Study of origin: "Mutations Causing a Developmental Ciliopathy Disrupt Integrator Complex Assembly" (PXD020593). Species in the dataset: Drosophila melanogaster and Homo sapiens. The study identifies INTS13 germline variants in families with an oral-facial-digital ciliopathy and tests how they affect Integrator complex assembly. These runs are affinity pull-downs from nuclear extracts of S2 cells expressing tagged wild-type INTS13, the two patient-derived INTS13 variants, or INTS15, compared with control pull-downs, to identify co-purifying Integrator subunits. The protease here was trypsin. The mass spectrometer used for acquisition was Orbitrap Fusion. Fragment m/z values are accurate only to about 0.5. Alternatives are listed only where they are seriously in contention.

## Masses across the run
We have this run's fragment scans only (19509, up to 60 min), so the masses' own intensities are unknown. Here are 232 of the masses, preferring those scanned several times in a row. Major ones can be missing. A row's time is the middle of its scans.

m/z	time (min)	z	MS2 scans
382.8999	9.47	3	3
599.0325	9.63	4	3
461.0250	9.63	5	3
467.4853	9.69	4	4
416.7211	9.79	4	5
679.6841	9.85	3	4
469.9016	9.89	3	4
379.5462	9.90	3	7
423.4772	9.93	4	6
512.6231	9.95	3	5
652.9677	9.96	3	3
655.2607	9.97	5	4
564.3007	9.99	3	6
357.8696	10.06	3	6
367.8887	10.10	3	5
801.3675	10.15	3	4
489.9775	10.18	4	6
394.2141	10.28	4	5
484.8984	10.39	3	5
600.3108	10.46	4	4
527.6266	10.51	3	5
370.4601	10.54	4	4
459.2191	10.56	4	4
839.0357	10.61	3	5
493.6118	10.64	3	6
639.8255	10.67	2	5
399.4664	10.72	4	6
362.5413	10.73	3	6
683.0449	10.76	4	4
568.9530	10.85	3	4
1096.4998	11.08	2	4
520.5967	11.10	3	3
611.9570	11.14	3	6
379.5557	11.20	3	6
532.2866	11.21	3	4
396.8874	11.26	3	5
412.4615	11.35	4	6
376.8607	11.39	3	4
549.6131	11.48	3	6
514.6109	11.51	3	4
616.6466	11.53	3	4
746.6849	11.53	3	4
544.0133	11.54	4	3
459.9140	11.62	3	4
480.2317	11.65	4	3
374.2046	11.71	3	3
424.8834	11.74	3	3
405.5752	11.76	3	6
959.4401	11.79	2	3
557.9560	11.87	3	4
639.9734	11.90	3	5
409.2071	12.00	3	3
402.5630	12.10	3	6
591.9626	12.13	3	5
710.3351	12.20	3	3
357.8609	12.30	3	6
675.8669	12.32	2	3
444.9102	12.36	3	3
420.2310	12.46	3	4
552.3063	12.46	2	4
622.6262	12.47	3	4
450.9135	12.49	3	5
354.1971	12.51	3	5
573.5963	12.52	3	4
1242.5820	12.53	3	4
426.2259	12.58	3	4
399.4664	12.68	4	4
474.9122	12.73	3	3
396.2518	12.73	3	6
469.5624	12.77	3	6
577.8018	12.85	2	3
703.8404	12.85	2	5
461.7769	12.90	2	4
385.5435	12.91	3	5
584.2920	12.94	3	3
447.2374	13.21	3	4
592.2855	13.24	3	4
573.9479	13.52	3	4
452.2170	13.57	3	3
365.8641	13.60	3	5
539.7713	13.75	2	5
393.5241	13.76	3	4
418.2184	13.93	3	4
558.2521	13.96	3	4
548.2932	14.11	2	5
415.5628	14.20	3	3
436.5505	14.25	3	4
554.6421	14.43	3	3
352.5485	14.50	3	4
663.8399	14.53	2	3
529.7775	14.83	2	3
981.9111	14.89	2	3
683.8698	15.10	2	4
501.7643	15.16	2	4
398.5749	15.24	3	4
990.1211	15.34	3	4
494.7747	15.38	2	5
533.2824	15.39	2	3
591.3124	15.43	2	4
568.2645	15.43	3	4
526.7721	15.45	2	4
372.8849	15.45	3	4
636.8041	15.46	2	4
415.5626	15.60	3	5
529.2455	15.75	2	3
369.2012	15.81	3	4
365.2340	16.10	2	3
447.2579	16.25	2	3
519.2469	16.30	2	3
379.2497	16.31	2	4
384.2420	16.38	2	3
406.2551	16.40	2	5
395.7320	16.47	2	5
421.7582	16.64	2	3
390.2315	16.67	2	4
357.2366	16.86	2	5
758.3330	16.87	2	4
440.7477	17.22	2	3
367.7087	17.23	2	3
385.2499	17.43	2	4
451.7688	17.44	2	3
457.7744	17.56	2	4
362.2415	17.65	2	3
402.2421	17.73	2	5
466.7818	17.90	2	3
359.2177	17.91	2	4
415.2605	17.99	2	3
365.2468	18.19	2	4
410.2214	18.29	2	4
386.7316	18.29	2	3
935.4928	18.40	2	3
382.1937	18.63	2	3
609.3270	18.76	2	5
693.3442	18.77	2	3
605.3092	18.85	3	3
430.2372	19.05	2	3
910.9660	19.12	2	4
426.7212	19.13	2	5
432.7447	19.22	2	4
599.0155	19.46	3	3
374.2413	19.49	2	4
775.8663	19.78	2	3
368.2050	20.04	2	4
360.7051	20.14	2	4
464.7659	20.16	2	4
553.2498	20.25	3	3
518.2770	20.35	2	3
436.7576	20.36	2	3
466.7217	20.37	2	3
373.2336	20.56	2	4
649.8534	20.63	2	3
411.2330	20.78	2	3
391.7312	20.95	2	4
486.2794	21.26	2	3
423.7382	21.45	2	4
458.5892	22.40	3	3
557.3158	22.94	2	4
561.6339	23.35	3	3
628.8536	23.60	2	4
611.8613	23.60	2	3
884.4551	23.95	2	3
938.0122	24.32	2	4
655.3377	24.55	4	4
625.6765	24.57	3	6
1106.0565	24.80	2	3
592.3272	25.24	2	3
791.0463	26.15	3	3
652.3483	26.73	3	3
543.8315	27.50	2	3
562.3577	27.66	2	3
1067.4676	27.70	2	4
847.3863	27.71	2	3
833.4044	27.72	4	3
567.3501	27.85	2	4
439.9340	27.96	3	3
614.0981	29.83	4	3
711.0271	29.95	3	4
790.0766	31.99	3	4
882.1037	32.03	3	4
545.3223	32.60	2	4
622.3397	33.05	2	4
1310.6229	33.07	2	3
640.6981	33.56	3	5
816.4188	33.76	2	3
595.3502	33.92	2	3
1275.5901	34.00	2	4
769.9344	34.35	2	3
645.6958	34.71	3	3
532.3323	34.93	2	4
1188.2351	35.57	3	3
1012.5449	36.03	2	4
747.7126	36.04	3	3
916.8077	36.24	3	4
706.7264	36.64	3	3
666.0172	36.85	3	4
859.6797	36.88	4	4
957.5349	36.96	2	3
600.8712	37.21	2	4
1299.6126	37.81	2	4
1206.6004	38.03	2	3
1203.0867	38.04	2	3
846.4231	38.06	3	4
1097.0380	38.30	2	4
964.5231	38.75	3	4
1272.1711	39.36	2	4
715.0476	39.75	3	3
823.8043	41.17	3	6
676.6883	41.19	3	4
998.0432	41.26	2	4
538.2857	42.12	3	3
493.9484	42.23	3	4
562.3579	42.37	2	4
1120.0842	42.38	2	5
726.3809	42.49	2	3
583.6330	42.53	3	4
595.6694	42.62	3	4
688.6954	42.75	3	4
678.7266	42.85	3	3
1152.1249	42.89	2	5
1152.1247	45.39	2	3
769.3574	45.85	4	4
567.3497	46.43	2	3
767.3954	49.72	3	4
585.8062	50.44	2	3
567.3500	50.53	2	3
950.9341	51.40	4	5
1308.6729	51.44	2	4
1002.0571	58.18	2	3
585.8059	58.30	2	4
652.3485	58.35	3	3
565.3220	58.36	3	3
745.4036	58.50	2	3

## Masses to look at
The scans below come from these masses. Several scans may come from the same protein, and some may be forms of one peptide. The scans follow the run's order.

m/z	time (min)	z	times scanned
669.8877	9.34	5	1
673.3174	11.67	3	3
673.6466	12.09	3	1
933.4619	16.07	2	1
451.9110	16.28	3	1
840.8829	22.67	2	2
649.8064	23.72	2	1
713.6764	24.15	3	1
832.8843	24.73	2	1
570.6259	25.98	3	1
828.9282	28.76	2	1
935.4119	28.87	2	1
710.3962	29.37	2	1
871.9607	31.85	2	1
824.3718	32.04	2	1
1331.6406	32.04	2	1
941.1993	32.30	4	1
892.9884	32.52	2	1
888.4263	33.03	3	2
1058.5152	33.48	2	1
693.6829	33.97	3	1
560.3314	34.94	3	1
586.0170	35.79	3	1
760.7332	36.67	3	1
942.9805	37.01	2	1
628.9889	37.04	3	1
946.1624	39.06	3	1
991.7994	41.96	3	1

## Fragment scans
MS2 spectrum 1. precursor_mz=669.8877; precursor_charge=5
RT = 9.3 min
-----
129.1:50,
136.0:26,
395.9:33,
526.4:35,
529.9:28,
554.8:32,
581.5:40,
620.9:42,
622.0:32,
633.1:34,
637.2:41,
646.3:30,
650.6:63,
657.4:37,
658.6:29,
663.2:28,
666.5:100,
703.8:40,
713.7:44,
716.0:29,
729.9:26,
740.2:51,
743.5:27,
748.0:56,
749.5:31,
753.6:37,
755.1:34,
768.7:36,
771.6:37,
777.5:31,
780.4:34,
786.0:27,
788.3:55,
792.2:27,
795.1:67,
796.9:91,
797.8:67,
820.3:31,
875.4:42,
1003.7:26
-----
Marked peaks: none made
Peptide call: no reliable match

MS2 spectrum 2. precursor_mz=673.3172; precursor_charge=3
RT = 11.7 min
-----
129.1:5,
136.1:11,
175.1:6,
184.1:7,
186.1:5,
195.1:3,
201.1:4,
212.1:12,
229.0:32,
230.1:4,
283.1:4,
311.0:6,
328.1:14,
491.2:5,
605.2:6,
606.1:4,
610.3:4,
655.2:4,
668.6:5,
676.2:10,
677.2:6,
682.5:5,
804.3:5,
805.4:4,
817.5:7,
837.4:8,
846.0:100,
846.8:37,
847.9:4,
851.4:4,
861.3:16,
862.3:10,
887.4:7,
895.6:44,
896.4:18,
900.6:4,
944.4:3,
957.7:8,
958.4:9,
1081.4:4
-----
Marked peaks:
175.1: y1+
491.2: y4+
676.2: y6+
804.3: y8+
861.3: y9+
1081.4: y11+
682.5: y14++
817.5: y16++
846.0: y17++
895.6: y18++
229.0: b2+
328.1: b3+
655.2: b6+
212.1: b2-NH3+
311.0: b3-NH3+
201.1: a2+
136.1: imm. Y
862.3: y9+ M+1
Peptide call: NNVGNRPGQGYGGAANNAMR
Certainty: secure, 99%
Protein: U6 snRNA-associated Sm-like protein LSm4 (CG5356, Q9VKW8, Drosophila melanogaster)

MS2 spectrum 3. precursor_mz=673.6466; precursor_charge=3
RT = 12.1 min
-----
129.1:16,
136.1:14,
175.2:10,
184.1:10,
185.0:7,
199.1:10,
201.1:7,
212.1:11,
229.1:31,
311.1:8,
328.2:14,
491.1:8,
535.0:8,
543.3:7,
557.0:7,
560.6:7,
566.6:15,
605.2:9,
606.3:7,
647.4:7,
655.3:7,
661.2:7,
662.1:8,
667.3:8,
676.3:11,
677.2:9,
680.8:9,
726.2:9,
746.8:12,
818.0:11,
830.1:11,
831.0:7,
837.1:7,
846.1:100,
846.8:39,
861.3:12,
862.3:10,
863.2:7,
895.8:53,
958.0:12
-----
Marked peaks:
175.2: y1+
491.1: y4+
818.0: y16++
846.1: y17++
895.8: y18++
229.1: b2+
655.3: b6+
212.1: b2-NH3+
311.1: b3-NH3+
201.1: a2+
328.2: b3+ or b6++
136.1: imm. Y
Peptide call: NNVGNRPGQGYGGAAN[+0.9840]NAMR
Certainty: outside chance, 30%
Not ruled out: NNVGNRPGQ[+0.9840]GYGGAANNAMR [outside chance, 20%]; NNVGN[+0.9840]RPGQGYGGAANNAMR [outside chance, 15%]; NNVGNRPGQGYGGAANN[+0.9840]AMR [outside chance, 5%]
The fragments leave the site open.
Protein: U6 snRNA-associated Sm-like protein LSm4 (CG5356, Q9VKW8, Drosophila melanogaster), if the peptide is right

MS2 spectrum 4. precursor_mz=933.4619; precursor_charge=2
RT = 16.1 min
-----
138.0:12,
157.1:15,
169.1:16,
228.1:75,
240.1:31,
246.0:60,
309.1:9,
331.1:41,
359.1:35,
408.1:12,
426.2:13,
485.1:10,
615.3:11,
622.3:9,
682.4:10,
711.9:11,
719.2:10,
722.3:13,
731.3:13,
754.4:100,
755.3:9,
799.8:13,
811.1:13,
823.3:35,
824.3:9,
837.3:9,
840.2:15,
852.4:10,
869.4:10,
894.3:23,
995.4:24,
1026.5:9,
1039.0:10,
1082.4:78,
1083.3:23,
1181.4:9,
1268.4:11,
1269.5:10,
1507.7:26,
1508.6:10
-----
Marked peaks:
722.3: y7+
823.3: y8+
894.3: y9+
995.4: y10+
1082.4: y11+
1181.4: y12+
1268.4: y13+
1507.7: y16+
754.4: y16++
811.1: y17++
359.1: b4+
331.1: a4+
157.1: y1-H2O+ or b2-H2O+
228.1: y2-H2O+ or b3-H2O+
246.0: b3+ or y2+
824.3: y8+ M+1
1083.3: y11+ M+1
1269.5: y13+ M+1
1508.6: y16+ M+1
Peptide call: SSAIPAASVSTATSSSQSAR
Certainty: favoured, 70%
Not ruled out: SSAIPAASVSTATSSSQASR [outside chance, 15%]
Two adjacent residues could be the other way round.
Protein: SAGA complex subunit Spt20 (Spt20, Q9VU86, Drosophila melanogaster), if the peptide is right

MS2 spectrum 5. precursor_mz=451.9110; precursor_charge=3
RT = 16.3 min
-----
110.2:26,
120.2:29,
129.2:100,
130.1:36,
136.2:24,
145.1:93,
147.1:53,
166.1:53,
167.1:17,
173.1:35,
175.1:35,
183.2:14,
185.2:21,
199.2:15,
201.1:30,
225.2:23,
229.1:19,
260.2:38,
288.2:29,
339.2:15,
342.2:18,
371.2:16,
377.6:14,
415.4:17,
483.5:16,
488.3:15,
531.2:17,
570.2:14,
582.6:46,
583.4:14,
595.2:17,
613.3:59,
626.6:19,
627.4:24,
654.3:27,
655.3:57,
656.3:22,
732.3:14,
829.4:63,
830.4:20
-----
Marked peaks:
147.1: y1+
260.2: y2+
488.3: y4+
732.3: y6+
829.4: y7+
415.4: y7++
626.6: y11++
173.1: b2+
377.6: b7++
483.5: b9++
129.2: y1-H2O+
145.1: a2+
371.2: b4-NH3+ or y3-H2O+
110.2: imm. H
830.4: y7+ M+1
Peptide call: TAQSHPMLVELK
Certainty: secure, 99%
Protein: U6 snRNA-associated Sm-like protein LSm4 (CG5356, Q9VKW8, Drosophila melanogaster)

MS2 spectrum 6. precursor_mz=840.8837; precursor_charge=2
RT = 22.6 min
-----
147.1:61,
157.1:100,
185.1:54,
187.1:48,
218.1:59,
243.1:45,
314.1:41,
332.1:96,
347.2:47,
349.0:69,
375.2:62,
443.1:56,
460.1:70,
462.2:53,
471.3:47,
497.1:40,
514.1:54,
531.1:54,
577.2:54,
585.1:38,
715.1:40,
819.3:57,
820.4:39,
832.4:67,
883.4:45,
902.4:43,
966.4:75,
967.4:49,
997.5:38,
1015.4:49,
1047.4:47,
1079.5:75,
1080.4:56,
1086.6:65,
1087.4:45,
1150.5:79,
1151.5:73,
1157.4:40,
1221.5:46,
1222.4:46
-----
Marked peaks:
147.1: y1+
347.2: y3+
462.2: y4+
577.2: y5+
819.3: y7+
966.4: y8+
1079.5: y9+
1150.5: y10+
1221.5: y11+
218.1: b2+
332.1: b3+
460.1: b4+
531.1: b5+
314.1: b3-H2O+
443.1: b4-NH3+
514.1: b5-NH3+
585.1: b6-NH3+
820.4: y7+ M+1
967.4: y8+ M+1
1080.4: y9+ M+1
Peptide call: C[+57.0215]GNQAALM[+15.9949]ELDDSLK
Certainty: secure, 99%
Protein: Serine/threonine-protein phosphatase PP2A (mts, P23696, Drosophila melanogaster)

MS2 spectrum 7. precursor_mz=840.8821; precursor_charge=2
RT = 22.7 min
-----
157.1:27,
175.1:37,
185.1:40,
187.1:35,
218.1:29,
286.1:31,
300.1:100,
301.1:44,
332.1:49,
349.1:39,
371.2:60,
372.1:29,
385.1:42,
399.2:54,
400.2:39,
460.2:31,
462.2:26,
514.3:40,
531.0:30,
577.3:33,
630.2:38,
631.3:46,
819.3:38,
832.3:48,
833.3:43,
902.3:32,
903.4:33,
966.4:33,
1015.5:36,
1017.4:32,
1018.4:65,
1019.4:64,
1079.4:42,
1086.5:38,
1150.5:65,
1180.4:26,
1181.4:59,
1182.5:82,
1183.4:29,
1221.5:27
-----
The same precursor as scan 6 and at about the same time. Recurring here: scan 6's b5+, y4+, y5+, y7+, y8+, y9+, y10+ and y11+.
Marked peaks:
462.2: y4+
577.3: y5+
819.3: y7+
966.4: y8+
1079.4: y9+
1150.5: y10+
1221.5: y11+
218.1: b2+
332.1: b3+
460.2: b4+
531.0: b5+
Peptide call: C[+57.0215]GNQAALM[+15.9949]ELDDSLK
Certainty: secure, 99%
Protein: Serine/threonine-protein phosphatase PP2A (mts, P23696, Drosophila melanogaster)

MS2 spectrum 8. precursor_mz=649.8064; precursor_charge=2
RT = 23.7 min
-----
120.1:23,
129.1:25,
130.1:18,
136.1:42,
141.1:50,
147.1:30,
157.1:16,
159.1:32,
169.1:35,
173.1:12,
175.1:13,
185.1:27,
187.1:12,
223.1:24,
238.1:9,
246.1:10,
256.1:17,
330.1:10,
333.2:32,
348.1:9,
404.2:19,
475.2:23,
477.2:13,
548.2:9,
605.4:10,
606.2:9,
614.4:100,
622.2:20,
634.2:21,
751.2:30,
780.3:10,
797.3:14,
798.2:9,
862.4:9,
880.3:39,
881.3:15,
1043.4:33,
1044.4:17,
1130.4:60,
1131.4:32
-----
Marked peaks:
147.1: y1+
333.2: y2+
404.2: y3+
475.2: y4+
622.2: y5+
751.2: y6+
880.3: y7+
1043.4: y8+
1130.4: y9+
614.4: y10++
169.1: b2+
256.1: b3+
548.2: b5+
129.1: y1-H2O+
862.4: y7-H2O+
238.1: b3-H2O+
141.1: a2+
605.4: y10-H2O++ or y5-NH3+
120.1: imm. F
136.1: imm. Y
159.1: imm. W
881.3: y7+ M+1
1044.4: y8+ M+1
1131.4: y9+ M+1
Peptide call: APSYEEFAAWK
Certainty: secure, 99%
Protein: YTH domain-containing protein 1 (Ythdc1, Q9VZQ1, Drosophila melanogaster)

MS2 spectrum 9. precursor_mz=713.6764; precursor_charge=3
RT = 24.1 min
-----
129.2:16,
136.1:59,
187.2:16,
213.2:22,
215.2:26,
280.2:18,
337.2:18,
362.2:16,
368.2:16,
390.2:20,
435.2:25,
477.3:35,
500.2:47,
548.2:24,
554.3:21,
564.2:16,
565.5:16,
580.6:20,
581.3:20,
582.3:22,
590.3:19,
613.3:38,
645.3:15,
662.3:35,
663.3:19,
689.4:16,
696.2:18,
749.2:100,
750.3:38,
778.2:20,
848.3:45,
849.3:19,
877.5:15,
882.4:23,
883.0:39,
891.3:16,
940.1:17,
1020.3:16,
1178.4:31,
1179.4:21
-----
Marked peaks:
390.2: y4+
477.3: y5+
548.2: y6+
662.3: y7+
749.2: y8+
848.3: y9+
435.2: b3+
778.2: b6+
891.3: b7+
1020.3: b8+
1178.4: b10+
696.2: b12++
580.6: b10-H2O++
645.3: b5-H2O+ or y7-NH3+
136.1: imm. Y
750.3: y8+ M+1
849.3: y9+ M+1
1179.4: b10+ M+1
Peptide call: DYRPMDLETGLVSNASGSAR
Certainty: secure, 99%
Protein: Ribosomal RNA-processing protein 42 (Rrp42, Q29QQ9, Drosophila melanogaster)

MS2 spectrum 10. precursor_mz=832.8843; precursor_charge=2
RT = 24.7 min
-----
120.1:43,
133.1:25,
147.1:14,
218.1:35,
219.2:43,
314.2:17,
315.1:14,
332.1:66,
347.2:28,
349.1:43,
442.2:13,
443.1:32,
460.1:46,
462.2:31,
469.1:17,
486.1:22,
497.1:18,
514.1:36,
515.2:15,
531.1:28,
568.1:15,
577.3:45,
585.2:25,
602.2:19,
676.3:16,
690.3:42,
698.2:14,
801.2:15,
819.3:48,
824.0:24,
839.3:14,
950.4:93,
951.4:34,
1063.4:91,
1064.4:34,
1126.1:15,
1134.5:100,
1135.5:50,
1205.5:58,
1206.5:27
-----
Relative to scan 7, the neutral mass is about 16.00 Da lighter. Shared peaks include scan 7's b2+, b3+, b4+, b5+, y4+, y5+ and y7+. Moved by the same mass: that scan's y8+ to 950.4, y9+ to 1063.4, y10+ to 1134.5, y11+ to 1205.5.
Marked peaks:
147.1: y1+
347.2: y3+
462.2: y4+
577.3: y5+
690.3: y6+
819.3: y7+
950.4: y8+
1063.4: y9+
1134.5: y10+
568.1: y10++
1205.5: y11+
218.1: b2+
332.1: b3+
460.1: b4+
531.1: b5+
602.2: b6+
801.2: y7-H2O+
314.2: b3-H2O+
442.2: b4-H2O+
443.1: b4-NH3+
514.1: b5-NH3+
585.2: b6-NH3+
698.2: b7-NH3+
133.1: a1+
824.0: p-H2O++
515.2: b5-NH3+ M+1
951.4: y8+ M+1
1064.4: y9+ M+1
1135.5: y10+ M+1
1206.5: y11+ M+1
Peptide call: C[+57.0215]GNQAALMELDDSLK
Certainty: secure, 99%
Protein: Serine/threonine-protein phosphatase PP2A (mts, P23696, Drosophila melanogaster)

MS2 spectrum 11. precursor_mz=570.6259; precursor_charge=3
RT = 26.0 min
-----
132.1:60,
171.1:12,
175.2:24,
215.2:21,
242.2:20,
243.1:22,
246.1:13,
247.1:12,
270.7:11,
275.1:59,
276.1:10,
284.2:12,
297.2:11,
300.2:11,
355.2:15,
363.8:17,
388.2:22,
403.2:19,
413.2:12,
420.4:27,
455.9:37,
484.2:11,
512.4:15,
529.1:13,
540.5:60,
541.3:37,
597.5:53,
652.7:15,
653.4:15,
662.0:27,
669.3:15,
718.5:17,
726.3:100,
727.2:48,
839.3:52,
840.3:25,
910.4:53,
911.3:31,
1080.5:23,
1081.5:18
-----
Marked peaks:
175.2: y1+
403.2: y3+
270.7: y4++
669.3: y5+
726.3: y6+
363.8: y6++
839.3: y7+
420.4: y7++
910.4: y8+
455.9: y8++
1080.5: y10+
597.5: y11++
662.0: y12++
718.5: y13++
275.1: b2+
388.2: b3+
512.4: y9++ or b10-H2O++
540.5: y10++ or y4+
727.2: y6+ M+1
840.3: y7+ M+1
911.3: y8+ M+1
1081.5: y10+ M+1
Peptide call: NC[+57.0215]LELGLAIGEHLDR
Certainty: secure, 99%
Protein: Ribosomal RNA-processing protein 42 (Rrp42, Q29QQ9, Drosophila melanogaster)

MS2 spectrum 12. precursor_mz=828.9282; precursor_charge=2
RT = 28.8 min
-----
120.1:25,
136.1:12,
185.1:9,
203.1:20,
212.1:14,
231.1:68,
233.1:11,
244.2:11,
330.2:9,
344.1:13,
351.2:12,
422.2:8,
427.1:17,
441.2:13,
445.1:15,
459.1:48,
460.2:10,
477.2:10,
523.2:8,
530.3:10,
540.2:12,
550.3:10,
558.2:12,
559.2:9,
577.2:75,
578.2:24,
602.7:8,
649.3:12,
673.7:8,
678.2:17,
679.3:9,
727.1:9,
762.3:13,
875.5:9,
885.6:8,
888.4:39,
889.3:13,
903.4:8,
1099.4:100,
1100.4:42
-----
Marked peaks:
351.2: y3+
577.2: y5+
678.2: y6+
888.4: y8+
1099.4: y10+
550.3: y10++
231.1: b2+
344.1: b3+
459.1: b4+
558.2: b5+
441.2: b4-H2O+
540.2: b5-H2O+
203.1: a2+
530.3: a5+
120.1: imm. F
460.2: b4+ M+1
578.2: y5+ M+1
679.3: y6+ M+1
889.3: y8+ M+1
1100.4: y10+ M+1
Peptide call: TEIDVPNPLTPEFGK
Certainty: secure, 99%
Protein: Ribosomal RNA-processing protein 42 (Rrp42, Q29QQ9, Drosophila melanogaster)

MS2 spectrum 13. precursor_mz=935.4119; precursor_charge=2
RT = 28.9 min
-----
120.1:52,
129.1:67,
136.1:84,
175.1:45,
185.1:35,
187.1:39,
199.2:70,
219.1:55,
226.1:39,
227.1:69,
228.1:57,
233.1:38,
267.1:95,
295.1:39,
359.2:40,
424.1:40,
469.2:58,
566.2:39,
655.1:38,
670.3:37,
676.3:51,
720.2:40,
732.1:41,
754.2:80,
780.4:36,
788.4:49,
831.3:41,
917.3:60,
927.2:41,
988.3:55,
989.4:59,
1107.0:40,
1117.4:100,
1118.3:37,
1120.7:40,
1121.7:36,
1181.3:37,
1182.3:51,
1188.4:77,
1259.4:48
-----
Marked peaks:
175.1: y1+
655.1: y5+
754.2: y6+
917.3: y7+
988.3: y8+
1117.4: y9+
1188.4: y10+
1259.4: y11+
788.4: y15++
295.1: b2+
267.1: a2+
469.2: y3+ or b4+
1118.3: y9+ M+1
Peptide call: YMSSAAAAEAYVADYMR
Certainty: secure, 99%
Protein: YTH domain-containing protein 1 (Ythdc1, Q9VZQ1, Drosophila melanogaster)

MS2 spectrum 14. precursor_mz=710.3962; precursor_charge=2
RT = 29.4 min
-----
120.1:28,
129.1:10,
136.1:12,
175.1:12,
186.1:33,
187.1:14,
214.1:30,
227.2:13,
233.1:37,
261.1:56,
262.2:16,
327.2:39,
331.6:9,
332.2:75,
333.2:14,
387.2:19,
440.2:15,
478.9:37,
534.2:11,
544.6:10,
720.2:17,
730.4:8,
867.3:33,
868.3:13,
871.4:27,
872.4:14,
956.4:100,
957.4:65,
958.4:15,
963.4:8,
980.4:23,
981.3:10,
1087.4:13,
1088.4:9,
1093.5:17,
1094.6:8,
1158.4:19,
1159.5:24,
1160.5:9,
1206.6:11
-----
Marked peaks:
534.2: y5+
720.2: y7+
867.3: y8+
980.4: y9+
1093.5: y10+
1206.6: y11+
214.1: b2+
327.2: b3+
440.2: b4+
963.4: y9-NH3+
186.1: a2+
120.1: imm. F
868.3: y8+ M+1
981.3: y9+ M+1
1094.6: y10+ M+1
Peptide call: NVLLIFSVNESGK
Certainty: secure, 99%
Protein: YTH domain-containing protein 1 (Ythdc1, Q9VZQ1, Drosophila melanogaster)

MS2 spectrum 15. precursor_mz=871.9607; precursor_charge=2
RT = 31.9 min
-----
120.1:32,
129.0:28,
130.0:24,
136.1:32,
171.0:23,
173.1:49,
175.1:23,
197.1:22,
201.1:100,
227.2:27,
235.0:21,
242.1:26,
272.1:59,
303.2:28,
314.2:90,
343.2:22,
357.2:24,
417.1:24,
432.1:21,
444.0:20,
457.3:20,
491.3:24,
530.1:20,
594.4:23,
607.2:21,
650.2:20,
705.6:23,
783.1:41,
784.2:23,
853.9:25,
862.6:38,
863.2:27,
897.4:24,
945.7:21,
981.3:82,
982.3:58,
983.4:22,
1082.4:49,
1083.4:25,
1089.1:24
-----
Marked peaks:
175.1: y1+
607.2: y5+
981.3: y8+
491.3: y8++
1082.4: y9+
201.1: b2+
314.2: b3+
357.2: y3-H2O+
173.1: a2+
862.6: p-H2O++
120.1: imm. F
136.1: imm. Y
982.3: y8+ M+1
1083.4: y9+ M+1
Peptide call: SLLLSFTPNYTMVTR
Certainty: probable, 90%
Protein: Trithorax group protein osa (osa, Q8IN94, Drosophila melanogaster)

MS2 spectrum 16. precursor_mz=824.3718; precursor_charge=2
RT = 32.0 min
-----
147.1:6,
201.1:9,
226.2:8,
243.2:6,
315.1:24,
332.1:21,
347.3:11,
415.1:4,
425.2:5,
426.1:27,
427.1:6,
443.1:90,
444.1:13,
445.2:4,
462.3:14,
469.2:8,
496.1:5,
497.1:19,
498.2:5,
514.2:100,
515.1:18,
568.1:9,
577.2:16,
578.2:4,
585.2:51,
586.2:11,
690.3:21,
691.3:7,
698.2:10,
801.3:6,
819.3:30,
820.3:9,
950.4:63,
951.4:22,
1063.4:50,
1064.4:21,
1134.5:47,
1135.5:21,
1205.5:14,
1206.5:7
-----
Against scan 10, this peptide measures about 17.03 Da lighter. Recurring here: scan 10's y4+, y5+, y6+, y7+, y8+, y9+, y10+ and y11+. Shifted by that mass: that scan's b2+ to 201.1, b3+ to 315.1, b4+ to 443.1, b5+ to 514.2, b6+ to 585.2.
Marked peaks:
147.1: y1+
347.3: y3+
462.3: y4+
577.2: y5+
690.3: y6+
819.3: y7+
950.4: y8+
1063.4: y9+
1134.5: y10+
1205.5: y11+
201.1: b2+
315.1: b3+
443.1: b4+
514.2: b5+
585.2: b6+
698.2: b7+
243.2: y2-NH3+
425.2: b4-H2O+
426.1: b4-NH3+
496.1: b5-H2O+
497.1: b5-NH3+
568.1: b6-NH3+
415.1: a4+
427.1: b4-NH3+ M+1
444.1: b4+ M+1
498.2: b5-NH3+ M+1
515.1: b5+ M+1
578.2: y5+ M+1
586.2: b6+ M+1
691.3: y6+ M+1
820.3: y7+ M+1
951.4: y8+ M+1
1064.4: y9+ M+1
1135.5: y10+ M+1
1206.5: y11+ M+1
Peptide call: C[+39.9949]GNQAALMELDDSLK
Certainty: favoured, 75%
Protein: Serine/threonine-protein phosphatase PP2A (mts, P23696, Drosophila melanogaster), if the peptide is right

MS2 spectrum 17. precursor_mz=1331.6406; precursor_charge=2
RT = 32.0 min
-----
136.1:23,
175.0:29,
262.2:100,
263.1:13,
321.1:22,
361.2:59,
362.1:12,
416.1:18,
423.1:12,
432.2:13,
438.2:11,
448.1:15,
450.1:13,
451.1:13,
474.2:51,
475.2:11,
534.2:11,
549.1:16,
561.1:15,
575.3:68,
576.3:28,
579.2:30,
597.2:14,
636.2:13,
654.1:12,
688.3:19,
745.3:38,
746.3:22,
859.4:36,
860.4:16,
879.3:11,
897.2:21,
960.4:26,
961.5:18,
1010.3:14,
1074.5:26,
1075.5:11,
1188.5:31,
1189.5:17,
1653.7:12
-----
Marked peaks:
175.0: y1+
262.2: y2+
361.2: y3+
474.2: y4+
575.3: y5+
688.3: y6+
745.3: y7+
859.4: y8+
960.4: y9+
1074.5: y10+
1188.5: y11+
450.1: b5+
597.2: b6+
654.1: b7+
897.2: b9+
1010.3: b10+
432.2: b5-H2O+
579.2: b6-H2O+
636.2: b7-H2O+
879.3: b9-H2O+
321.1: a4+
136.1: imm. Y
362.1: y3+ M+1
475.2: y4+ M+1
576.3: y5+ M+1
746.3: y7+ M+1
860.4: y8+ M+1
961.5: y9+ M+1
1075.5: y10+ M+1
1189.5: y11+ M+1
Peptide call: GAGYTFGQDISETFNNTNGLTLVSR
Certainty: secure, 99%
Protein: Serine/threonine-protein phosphatase PP2A (mts, P23696, Drosophila melanogaster)

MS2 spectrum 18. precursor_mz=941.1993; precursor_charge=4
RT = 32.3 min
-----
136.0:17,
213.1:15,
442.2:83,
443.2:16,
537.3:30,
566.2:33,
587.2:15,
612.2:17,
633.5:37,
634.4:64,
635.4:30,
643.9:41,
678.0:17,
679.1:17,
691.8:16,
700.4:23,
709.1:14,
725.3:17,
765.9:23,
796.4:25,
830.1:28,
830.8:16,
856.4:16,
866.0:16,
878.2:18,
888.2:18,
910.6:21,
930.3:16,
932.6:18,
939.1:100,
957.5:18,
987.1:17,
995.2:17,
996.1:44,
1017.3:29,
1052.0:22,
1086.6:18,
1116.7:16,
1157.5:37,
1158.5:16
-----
Marked peaks:
566.2: y5+
679.1: y6+
878.2: y8+
910.6: y16++
939.1: y17++
995.2: y18++
1052.0: y19++
1116.7: y20++
700.4: b12++
765.9: b13++
830.1: b14++
1086.6: b19++
1157.5: y10-H2O+
643.9: b11++ or b5+
136.0: imm. Y
1158.5: y10-H2O+ M+1
Peptide call: NPEFRPPIYDGLMELLGDNQSAEC[+57.0215]HQAIGQYAK
Certainty: probable, 90%
Protein: RRP12-like protein (CG2691, Q9VYA7, Drosophila melanogaster)

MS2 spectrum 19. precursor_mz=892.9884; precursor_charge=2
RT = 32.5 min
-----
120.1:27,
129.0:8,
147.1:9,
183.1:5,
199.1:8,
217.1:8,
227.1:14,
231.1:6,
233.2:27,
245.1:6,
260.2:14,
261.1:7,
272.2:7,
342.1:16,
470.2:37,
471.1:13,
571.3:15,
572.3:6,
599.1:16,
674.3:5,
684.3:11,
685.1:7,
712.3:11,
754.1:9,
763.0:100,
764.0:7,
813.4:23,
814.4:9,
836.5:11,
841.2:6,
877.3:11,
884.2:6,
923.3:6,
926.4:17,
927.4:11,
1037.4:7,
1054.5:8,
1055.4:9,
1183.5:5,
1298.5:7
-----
Marked peaks:
147.1: y1+
260.2: y2+
470.2: y4+
571.3: y5+
684.3: y6+
813.4: y7+
926.4: y8+
1054.5: y9+
1183.5: y10+
763.0: y13++
836.5: y14++
129.0: y1-H2O+
841.2: b7-H2O+
233.2: a2+
120.1: imm. F
471.1: y4+ M+1
572.3: y5+ M+1
814.4: y7+ M+1
927.4: y8+ M+1
Peptide call: LFPEDEQIELTPILK
Certainty: secure, 99%
Protein: YTH domain-containing protein 1 (Ythdc1, Q9VZQ1, Drosophila melanogaster)

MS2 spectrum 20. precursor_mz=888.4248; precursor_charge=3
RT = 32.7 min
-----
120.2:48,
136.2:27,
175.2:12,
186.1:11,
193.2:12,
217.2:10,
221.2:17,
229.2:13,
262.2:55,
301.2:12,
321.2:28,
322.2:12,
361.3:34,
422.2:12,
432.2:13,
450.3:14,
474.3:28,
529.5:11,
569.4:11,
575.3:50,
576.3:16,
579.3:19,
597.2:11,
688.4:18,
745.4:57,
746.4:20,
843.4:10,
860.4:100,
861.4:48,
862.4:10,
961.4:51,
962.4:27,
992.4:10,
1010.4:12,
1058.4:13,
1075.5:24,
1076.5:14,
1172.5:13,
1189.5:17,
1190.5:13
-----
Relative to scan 17, this peptide measures about 0.99 Da heavier. The peaks in common include that scan's b10+, y1+, y2+, y3+, y4+, y5+, y6+ and y7+.
Marked peaks:
175.2: y1+
262.2: y2+
361.3: y3+
474.3: y4+
575.3: y5+
688.4: y6+
745.4: y7+
860.4: y8+
961.4: y9+
1075.5: y10+
1189.5: y11+
186.1: b3+
450.3: b5+
597.2: b6+
1010.4: b10+
1058.4: y10-NH3+
432.2: b5-H2O+
579.3: b6-H2O+
992.4: b10-H2O+
321.2: a4+
120.2: imm. F
136.2: imm. Y
576.3: y5+ M+1
746.4: y7+ M+1
861.4: y8+ M+1
962.4: y9+ M+1
1076.5: y10+ M+1
1190.5: y11+ M+1
Peptide call: GAGYTFGQDISETFNNTN[+0.9840]GLTLVSR
Certainty: secure, 98%
Protein: Serine/threonine-protein phosphatase PP2A (mts, P23696, Drosophila melanogaster)

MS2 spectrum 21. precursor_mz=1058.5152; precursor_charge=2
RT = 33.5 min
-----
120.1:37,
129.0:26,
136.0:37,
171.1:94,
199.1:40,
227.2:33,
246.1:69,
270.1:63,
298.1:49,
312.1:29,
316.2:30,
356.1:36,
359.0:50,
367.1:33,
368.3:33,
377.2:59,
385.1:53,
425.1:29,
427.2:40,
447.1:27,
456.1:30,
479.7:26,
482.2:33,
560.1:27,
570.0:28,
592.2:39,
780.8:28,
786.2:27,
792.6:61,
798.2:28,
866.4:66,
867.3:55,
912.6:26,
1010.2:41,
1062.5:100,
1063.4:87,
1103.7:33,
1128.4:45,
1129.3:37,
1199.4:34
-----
Marked peaks:
482.2: y4+
866.4: y8+
1062.5: y10+
246.1: b2+
377.2: b3+
592.2: b5+
129.0: y1-H2O+
359.0: b3-H2O+
447.1: b4-NH3+
120.1: imm. F
Peptide call: NMMSQPFAFPVPSTVSFTK
Certainty: probable, 90%
Protein: FI19405p1 (GATAd, Q9VKZ0, Drosophila melanogaster)

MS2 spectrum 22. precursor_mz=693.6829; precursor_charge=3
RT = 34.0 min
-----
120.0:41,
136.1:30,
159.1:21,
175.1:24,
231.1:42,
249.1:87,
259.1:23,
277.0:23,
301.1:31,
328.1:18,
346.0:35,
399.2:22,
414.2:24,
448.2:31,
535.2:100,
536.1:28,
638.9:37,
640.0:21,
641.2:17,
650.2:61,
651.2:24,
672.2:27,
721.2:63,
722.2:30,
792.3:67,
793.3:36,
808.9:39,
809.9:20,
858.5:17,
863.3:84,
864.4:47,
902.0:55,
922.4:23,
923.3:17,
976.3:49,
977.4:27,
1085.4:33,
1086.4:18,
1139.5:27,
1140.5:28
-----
Marked peaks:
175.1: y1+
448.2: y4+
535.2: y5+
650.2: y6+
721.2: y7+
792.3: y8+
863.3: y9+
976.3: y10+
1139.5: y11+
638.9: y12++
808.9: y15++
858.5: y16++
902.0: y17++
277.0: b2+
259.1: b2-H2O+
346.0: b3-H2O+
672.2: b6-H2O+
922.4: b8-H2O+
1085.4: b9-H2O+
249.1: a2+
120.0: imm. F
136.1: imm. Y
536.1: y5+ M+1
651.2: y6+ M+1
722.2: y7+ M+1
793.3: y8+ M+1
864.4: y9+ M+1
977.4: y10+ M+1
1086.4: b9-H2O+ M+1
Peptide call: EFSVNLLHYLAAADSAMAR
Certainty: secure, 99%
Protein: Trithorax group protein osa (osa, Q8IN94, Drosophila melanogaster)

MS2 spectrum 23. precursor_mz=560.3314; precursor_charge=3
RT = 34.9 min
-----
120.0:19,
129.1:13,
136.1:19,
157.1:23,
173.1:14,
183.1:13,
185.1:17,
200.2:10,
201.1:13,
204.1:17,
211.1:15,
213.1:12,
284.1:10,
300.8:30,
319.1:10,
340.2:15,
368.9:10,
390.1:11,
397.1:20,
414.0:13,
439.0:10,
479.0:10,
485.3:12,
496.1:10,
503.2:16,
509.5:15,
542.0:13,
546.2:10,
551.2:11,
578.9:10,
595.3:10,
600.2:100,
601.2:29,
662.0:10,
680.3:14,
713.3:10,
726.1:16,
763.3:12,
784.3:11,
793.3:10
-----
Marked peaks:
204.1: y2+
319.1: y3+
390.1: y4+
503.2: y5+
600.2: y6+
300.8: y6++
713.3: y7+
784.3: y8+
185.1: b2+
680.3: b7+
397.1: b8++
157.1: a2+
601.2: y6+ M+1
Peptide call: ALGPELVLTAIPLADGK as its M+1 isotope
Certainty: secure, 99%
Protein: RRP12-like protein (CG2691, Q9VYA7, Drosophila melanogaster)

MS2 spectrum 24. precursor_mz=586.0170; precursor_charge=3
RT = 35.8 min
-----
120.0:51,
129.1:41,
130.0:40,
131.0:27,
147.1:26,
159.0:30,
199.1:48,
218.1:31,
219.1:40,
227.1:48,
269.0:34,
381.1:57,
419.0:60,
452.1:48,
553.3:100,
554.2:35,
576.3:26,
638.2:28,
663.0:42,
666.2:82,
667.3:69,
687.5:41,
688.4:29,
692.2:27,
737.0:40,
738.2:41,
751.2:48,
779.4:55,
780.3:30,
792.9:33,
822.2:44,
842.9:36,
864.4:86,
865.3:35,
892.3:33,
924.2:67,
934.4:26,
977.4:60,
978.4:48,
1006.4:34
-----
Marked peaks:
147.1: y1+
218.1: y2+
381.1: y3+
452.1: y4+
553.3: y5+
666.2: y6+
779.4: y7+
892.3: y8+
842.9: y15++
159.0: b2+
638.2: b6+
751.2: b7+
864.4: b8+
977.4: b9+
269.0: b3-H2O+
554.2: y5+ M+1
780.3: y7+ M+1
865.3: b8+ M+1
978.4: b9+ M+1
Peptide call: ASQLTHLLLLLTAYAK
Certainty: secure, 99%
Protein: HEAT repeat-containing protein 1 homolog (Heatr1, Q9VM75, Drosophila melanogaster)

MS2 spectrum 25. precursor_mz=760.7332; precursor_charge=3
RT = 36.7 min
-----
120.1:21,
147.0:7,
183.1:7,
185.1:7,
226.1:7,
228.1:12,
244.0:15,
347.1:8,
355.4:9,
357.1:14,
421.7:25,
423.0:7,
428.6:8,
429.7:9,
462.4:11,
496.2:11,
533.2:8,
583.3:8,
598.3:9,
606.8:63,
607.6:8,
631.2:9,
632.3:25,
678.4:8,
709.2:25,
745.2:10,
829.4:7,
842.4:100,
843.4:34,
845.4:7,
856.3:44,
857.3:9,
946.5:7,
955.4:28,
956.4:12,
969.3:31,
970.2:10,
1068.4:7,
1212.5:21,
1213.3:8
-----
Marked peaks:
147.0: y1+
347.1: y3+
632.3: y6+
745.2: y7+
842.4: y8+
421.7: y8++
955.4: y9+
709.2: b6+
355.4: b6++
856.3: b7+
428.6: b7++
969.3: b8+
1212.5: b10+
606.8: b10++
120.1: imm. F
857.3: b7+ M+1
956.4: y9+ M+1
970.2: b8+ M+1
1213.3: b10+ M+1
Peptide call: HVNDENFLNELLPLGLDSLK
Certainty: secure, 99%
Protein: HEAT repeat-containing protein 1 homolog (Heatr1, Q9VM75, Drosophila melanogaster)

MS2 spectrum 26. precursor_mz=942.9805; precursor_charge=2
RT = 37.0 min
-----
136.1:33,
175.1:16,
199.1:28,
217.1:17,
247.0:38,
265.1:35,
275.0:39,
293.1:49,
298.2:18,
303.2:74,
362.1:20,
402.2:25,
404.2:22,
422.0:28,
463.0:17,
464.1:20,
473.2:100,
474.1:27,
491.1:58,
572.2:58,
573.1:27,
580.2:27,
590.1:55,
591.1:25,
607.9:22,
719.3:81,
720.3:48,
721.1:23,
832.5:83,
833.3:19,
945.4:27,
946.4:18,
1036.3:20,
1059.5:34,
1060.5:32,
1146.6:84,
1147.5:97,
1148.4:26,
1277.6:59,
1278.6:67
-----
Marked peaks:
175.1: y1+
303.2: y3+
402.2: y4+
473.2: y5+
572.2: y6+
719.3: y7+
832.5: y8+
945.4: y9+
1059.5: y10+
1146.6: y11+
1277.6: y12+
293.1: b2+
422.0: b3+
275.0: b2-H2O+
404.2: b3-H2O+
491.1: b4-H2O+
590.1: b5-H2O+
1036.3: b9-NH3+
265.1: a2+
580.2: a5+
136.1: imm. Y
474.1: y5+ M+1
573.1: y6+ M+1
591.1: b5-H2O+ M+1
720.3: y7+ M+1
833.3: y8+ M+1
946.4: y9+ M+1
Peptide call: EYESVMSNLIFVAVAGR
Certainty: secure, 99%
Protein: Bifunctional phosphoribosylaminoimidazole carboxylase/phosphoribosylaminoimidazole succinocarboxamide synthetase (Paics, Q9I7S8, Drosophila melanogaster)

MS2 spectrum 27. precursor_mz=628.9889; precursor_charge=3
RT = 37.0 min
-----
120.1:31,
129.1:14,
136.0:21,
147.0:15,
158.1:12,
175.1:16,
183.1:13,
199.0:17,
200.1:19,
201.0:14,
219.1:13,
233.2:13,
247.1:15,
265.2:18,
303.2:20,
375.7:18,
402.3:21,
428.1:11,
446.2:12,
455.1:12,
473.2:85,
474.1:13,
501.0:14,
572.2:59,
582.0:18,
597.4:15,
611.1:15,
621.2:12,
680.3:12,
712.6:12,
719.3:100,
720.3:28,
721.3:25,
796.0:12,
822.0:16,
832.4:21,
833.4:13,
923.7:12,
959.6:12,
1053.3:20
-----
Same neutral mass as scan 26, in a different charge state and at about the same time. Shared peaks include that scan's y1+, y3+, y4+, y5+, y6+, y7+ and y8+.
Marked peaks:
175.1: y1+
303.2: y3+
402.3: y4+
473.2: y5+
572.2: y6+
719.3: y7+
832.4: y8+
1053.3: b9+
158.1: y1-NH3+
455.1: y5-H2O+
265.2: a2+
120.1: imm. F
136.0: imm. Y
474.1: y5+ M+1
720.3: y7+ M+1
833.4: y8+ M+1
Peptide call: EYESVMSNLIFVAVAGR
Certainty: probable, 90%
Protein: Bifunctional phosphoribosylaminoimidazole carboxylase/phosphoribosylaminoimidazole succinocarboxamide synthetase (Paics, Q9I7S8, Drosophila melanogaster)

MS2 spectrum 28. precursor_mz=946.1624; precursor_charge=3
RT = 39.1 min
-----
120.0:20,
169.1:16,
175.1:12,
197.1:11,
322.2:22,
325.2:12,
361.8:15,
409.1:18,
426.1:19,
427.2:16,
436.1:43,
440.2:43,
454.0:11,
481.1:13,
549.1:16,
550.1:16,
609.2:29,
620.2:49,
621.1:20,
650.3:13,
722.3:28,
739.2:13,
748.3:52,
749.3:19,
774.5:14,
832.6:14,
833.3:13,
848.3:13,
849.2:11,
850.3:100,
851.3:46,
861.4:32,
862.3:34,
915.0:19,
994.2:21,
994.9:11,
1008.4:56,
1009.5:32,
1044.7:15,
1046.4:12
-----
Marked peaks:
175.1: y1+
322.2: y2+
436.1: y3+
620.2: y5+
748.3: y6+
861.4: y7+
1008.4: y8+
774.5: y13++
994.2: y17++
481.1: b5+
609.2: b6+
722.3: b7+
361.8: b7++
850.3: b8+
426.1: b8++
1046.4: b10+
915.0: b17++
833.3: b8-NH3+
120.0: imm. F
621.1: y5+ M+1
749.3: y6+ M+1
851.3: b8+ M+1
1009.5: y8+ M+1
Peptide call: HNSAAQLQPVQDPLSELFLQALNFR
Certainty: secure, 99%
Protein: HEAT repeat-containing protein 1 homolog (Heatr1, Q9VM75, Drosophila melanogaster)

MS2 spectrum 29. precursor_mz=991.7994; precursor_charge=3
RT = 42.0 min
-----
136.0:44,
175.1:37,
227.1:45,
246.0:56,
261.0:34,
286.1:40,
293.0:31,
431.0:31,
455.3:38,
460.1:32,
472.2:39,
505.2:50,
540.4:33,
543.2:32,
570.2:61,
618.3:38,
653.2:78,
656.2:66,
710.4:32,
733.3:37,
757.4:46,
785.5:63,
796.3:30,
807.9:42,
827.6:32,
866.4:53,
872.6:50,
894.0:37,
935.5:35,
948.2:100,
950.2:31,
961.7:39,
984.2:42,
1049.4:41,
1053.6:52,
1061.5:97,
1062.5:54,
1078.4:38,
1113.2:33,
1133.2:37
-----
Marked peaks:
175.1: y1+
246.0: y2+
472.2: y4+
543.2: y5+
656.2: y6+
785.5: y7+
1061.5: y9+
505.2: b4+
618.3: b5+
733.3: b6+
827.6: b14++
136.0: imm. Y
1062.5: y9+ M+1
Peptide call: YDPELDDPEYC[+57.0215]NAASTALYELALLAR
Certainty: secure, 99%
Protein: Nucleolar complex protein 3 (Noc3, Q9VI82, Drosophila melanogaster)

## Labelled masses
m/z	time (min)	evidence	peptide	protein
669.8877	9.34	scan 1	unlabelled	-
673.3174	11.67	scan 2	NNVGNRPGQGYGGAANNAMR	U6 snRNA-associated Sm-like protein LSm4 (Q9VKW8)
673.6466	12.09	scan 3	NNVGNRPGQGYGGAAN[+0.9840]NAMR (only a guess)	U6 snRNA-associated Sm-like protein LSm4 (Q9VKW8), if the peptide is right
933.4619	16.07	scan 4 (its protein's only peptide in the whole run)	SSAIPAASVSTATSSSQSAR (uncertain)	Spt20, if the peptide is right (rests on one peptide)
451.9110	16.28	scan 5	TAQSHPMLVELK	U6 snRNA-associated Sm-like protein LSm4 (Q9VKW8)
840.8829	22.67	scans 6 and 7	C[+57.0215]GNQAALM[+15.9949]ELDDSLK	mts
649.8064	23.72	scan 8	APSYEEFAAWK	Ythdc1
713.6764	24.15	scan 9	DYRPMDLETGLVSNASGSAR	Rrp42
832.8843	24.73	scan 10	C[+57.0215]GNQAALMELDDSLK	mts
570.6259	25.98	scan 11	NC[+57.0215]LELGLAIGEHLDR	Rrp42
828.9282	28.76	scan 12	TEIDVPNPLTPEFGK	Rrp42
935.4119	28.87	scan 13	YMSSAAAAEAYVADYMR	Ythdc1
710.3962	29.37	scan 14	NVLLIFSVNESGK	Ythdc1
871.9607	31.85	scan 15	SLLLSFTPNYTMVTR	osa
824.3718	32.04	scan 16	C[+39.9949]GNQAALMELDDSLK (uncertain)	mts, if the peptide is right
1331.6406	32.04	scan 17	GAGYTFGQDISETFNNTNGLTLVSR	mts
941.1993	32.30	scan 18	NPEFRPPIYDGLMELLGDNQSAEC[+57.0215]HQAIGQYAK	CG2691
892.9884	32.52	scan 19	LFPEDEQIELTPILK	Ythdc1
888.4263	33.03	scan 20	GAGYTFGQDISETFNNTN[+0.9840]GLTLVSR	mts
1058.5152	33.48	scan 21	NMMSQPFAFPVPSTVSFTK	GATAd
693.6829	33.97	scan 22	EFSVNLLHYLAAADSAMAR	osa
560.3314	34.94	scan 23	ALGPELVLTAIPLADGK as its M+1 isotope	CG2691
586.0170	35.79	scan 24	ASQLTHLLLLLTAYAK	Heatr1
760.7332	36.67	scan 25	HVNDENFLNELLPLGLDSLK	Heatr1
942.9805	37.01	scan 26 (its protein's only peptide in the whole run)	EYESVMSNLIFVAVAGR	Paics (rests on one peptide)
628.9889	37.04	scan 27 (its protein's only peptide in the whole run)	EYESVMSNLIFVAVAGR	Paics (rests on one peptide)
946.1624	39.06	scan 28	HNSAAQLQPVQDPLSELFLQALNFR	Heatr1
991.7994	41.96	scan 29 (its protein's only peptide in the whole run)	YDPELDDPEYC[+57.0215]NAASTALYELALLAR	Noc3 (rests on one peptide)

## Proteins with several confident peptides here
- Scans 2 and 5: 2 peptides of U6 snRNA-associated Sm-like protein LSm4 (CG5356, Q9VKW8, Drosophila melanogaster). These scans cover residues 9-20 and 116-135 of its 154 residues. Scan 3 may belong here too.
- Scans 6, 7, 10, 17 and 20: 2 peptides of Serine/threonine-protein phosphatase PP2A (mts, P23696, Drosophila melanogaster). These scans cover residues 215-239 and 269-283 of its 309 residues. Scan 16 may belong here too.
- Scans 8, 13, 14 and 19: 4 peptides of YTH domain-containing protein 1 (Ythdc1, Q9VZQ1, Drosophila melanogaster). These scans cover residues 295-307, 390-404, 513-529 and 604-614 of its 721 residues.
- Scans 9, 11 and 12: 3 peptides of Ribosomal RNA-processing protein 42 (Rrp42, Q29QQ9, Drosophila melanogaster). These scans cover residues 31-50, 64-78 and 257-271 of its 296 residues.
- Scans 15 and 22: 2 peptides of Trithorax group protein osa (osa, Q8IN94, Drosophila melanogaster). These scans cover residues 1954-1968 and 2384-2402 of its 2716 residues.
- Scans 18 and 23: 2 peptides of RRP12-like protein (CG2691, Q9VYA7, Drosophila melanogaster). These scans cover residues 572-588 and 682-714 of its 1384 residues.
- Scans 24, 25 and 28: 3 peptides of HEAT repeat-containing protein 1 homolog (Heatr1, Q9VM75, Drosophila melanogaster). These scans cover residues 699-714, 987-1006 and 1813-1837 of its 2096 residues.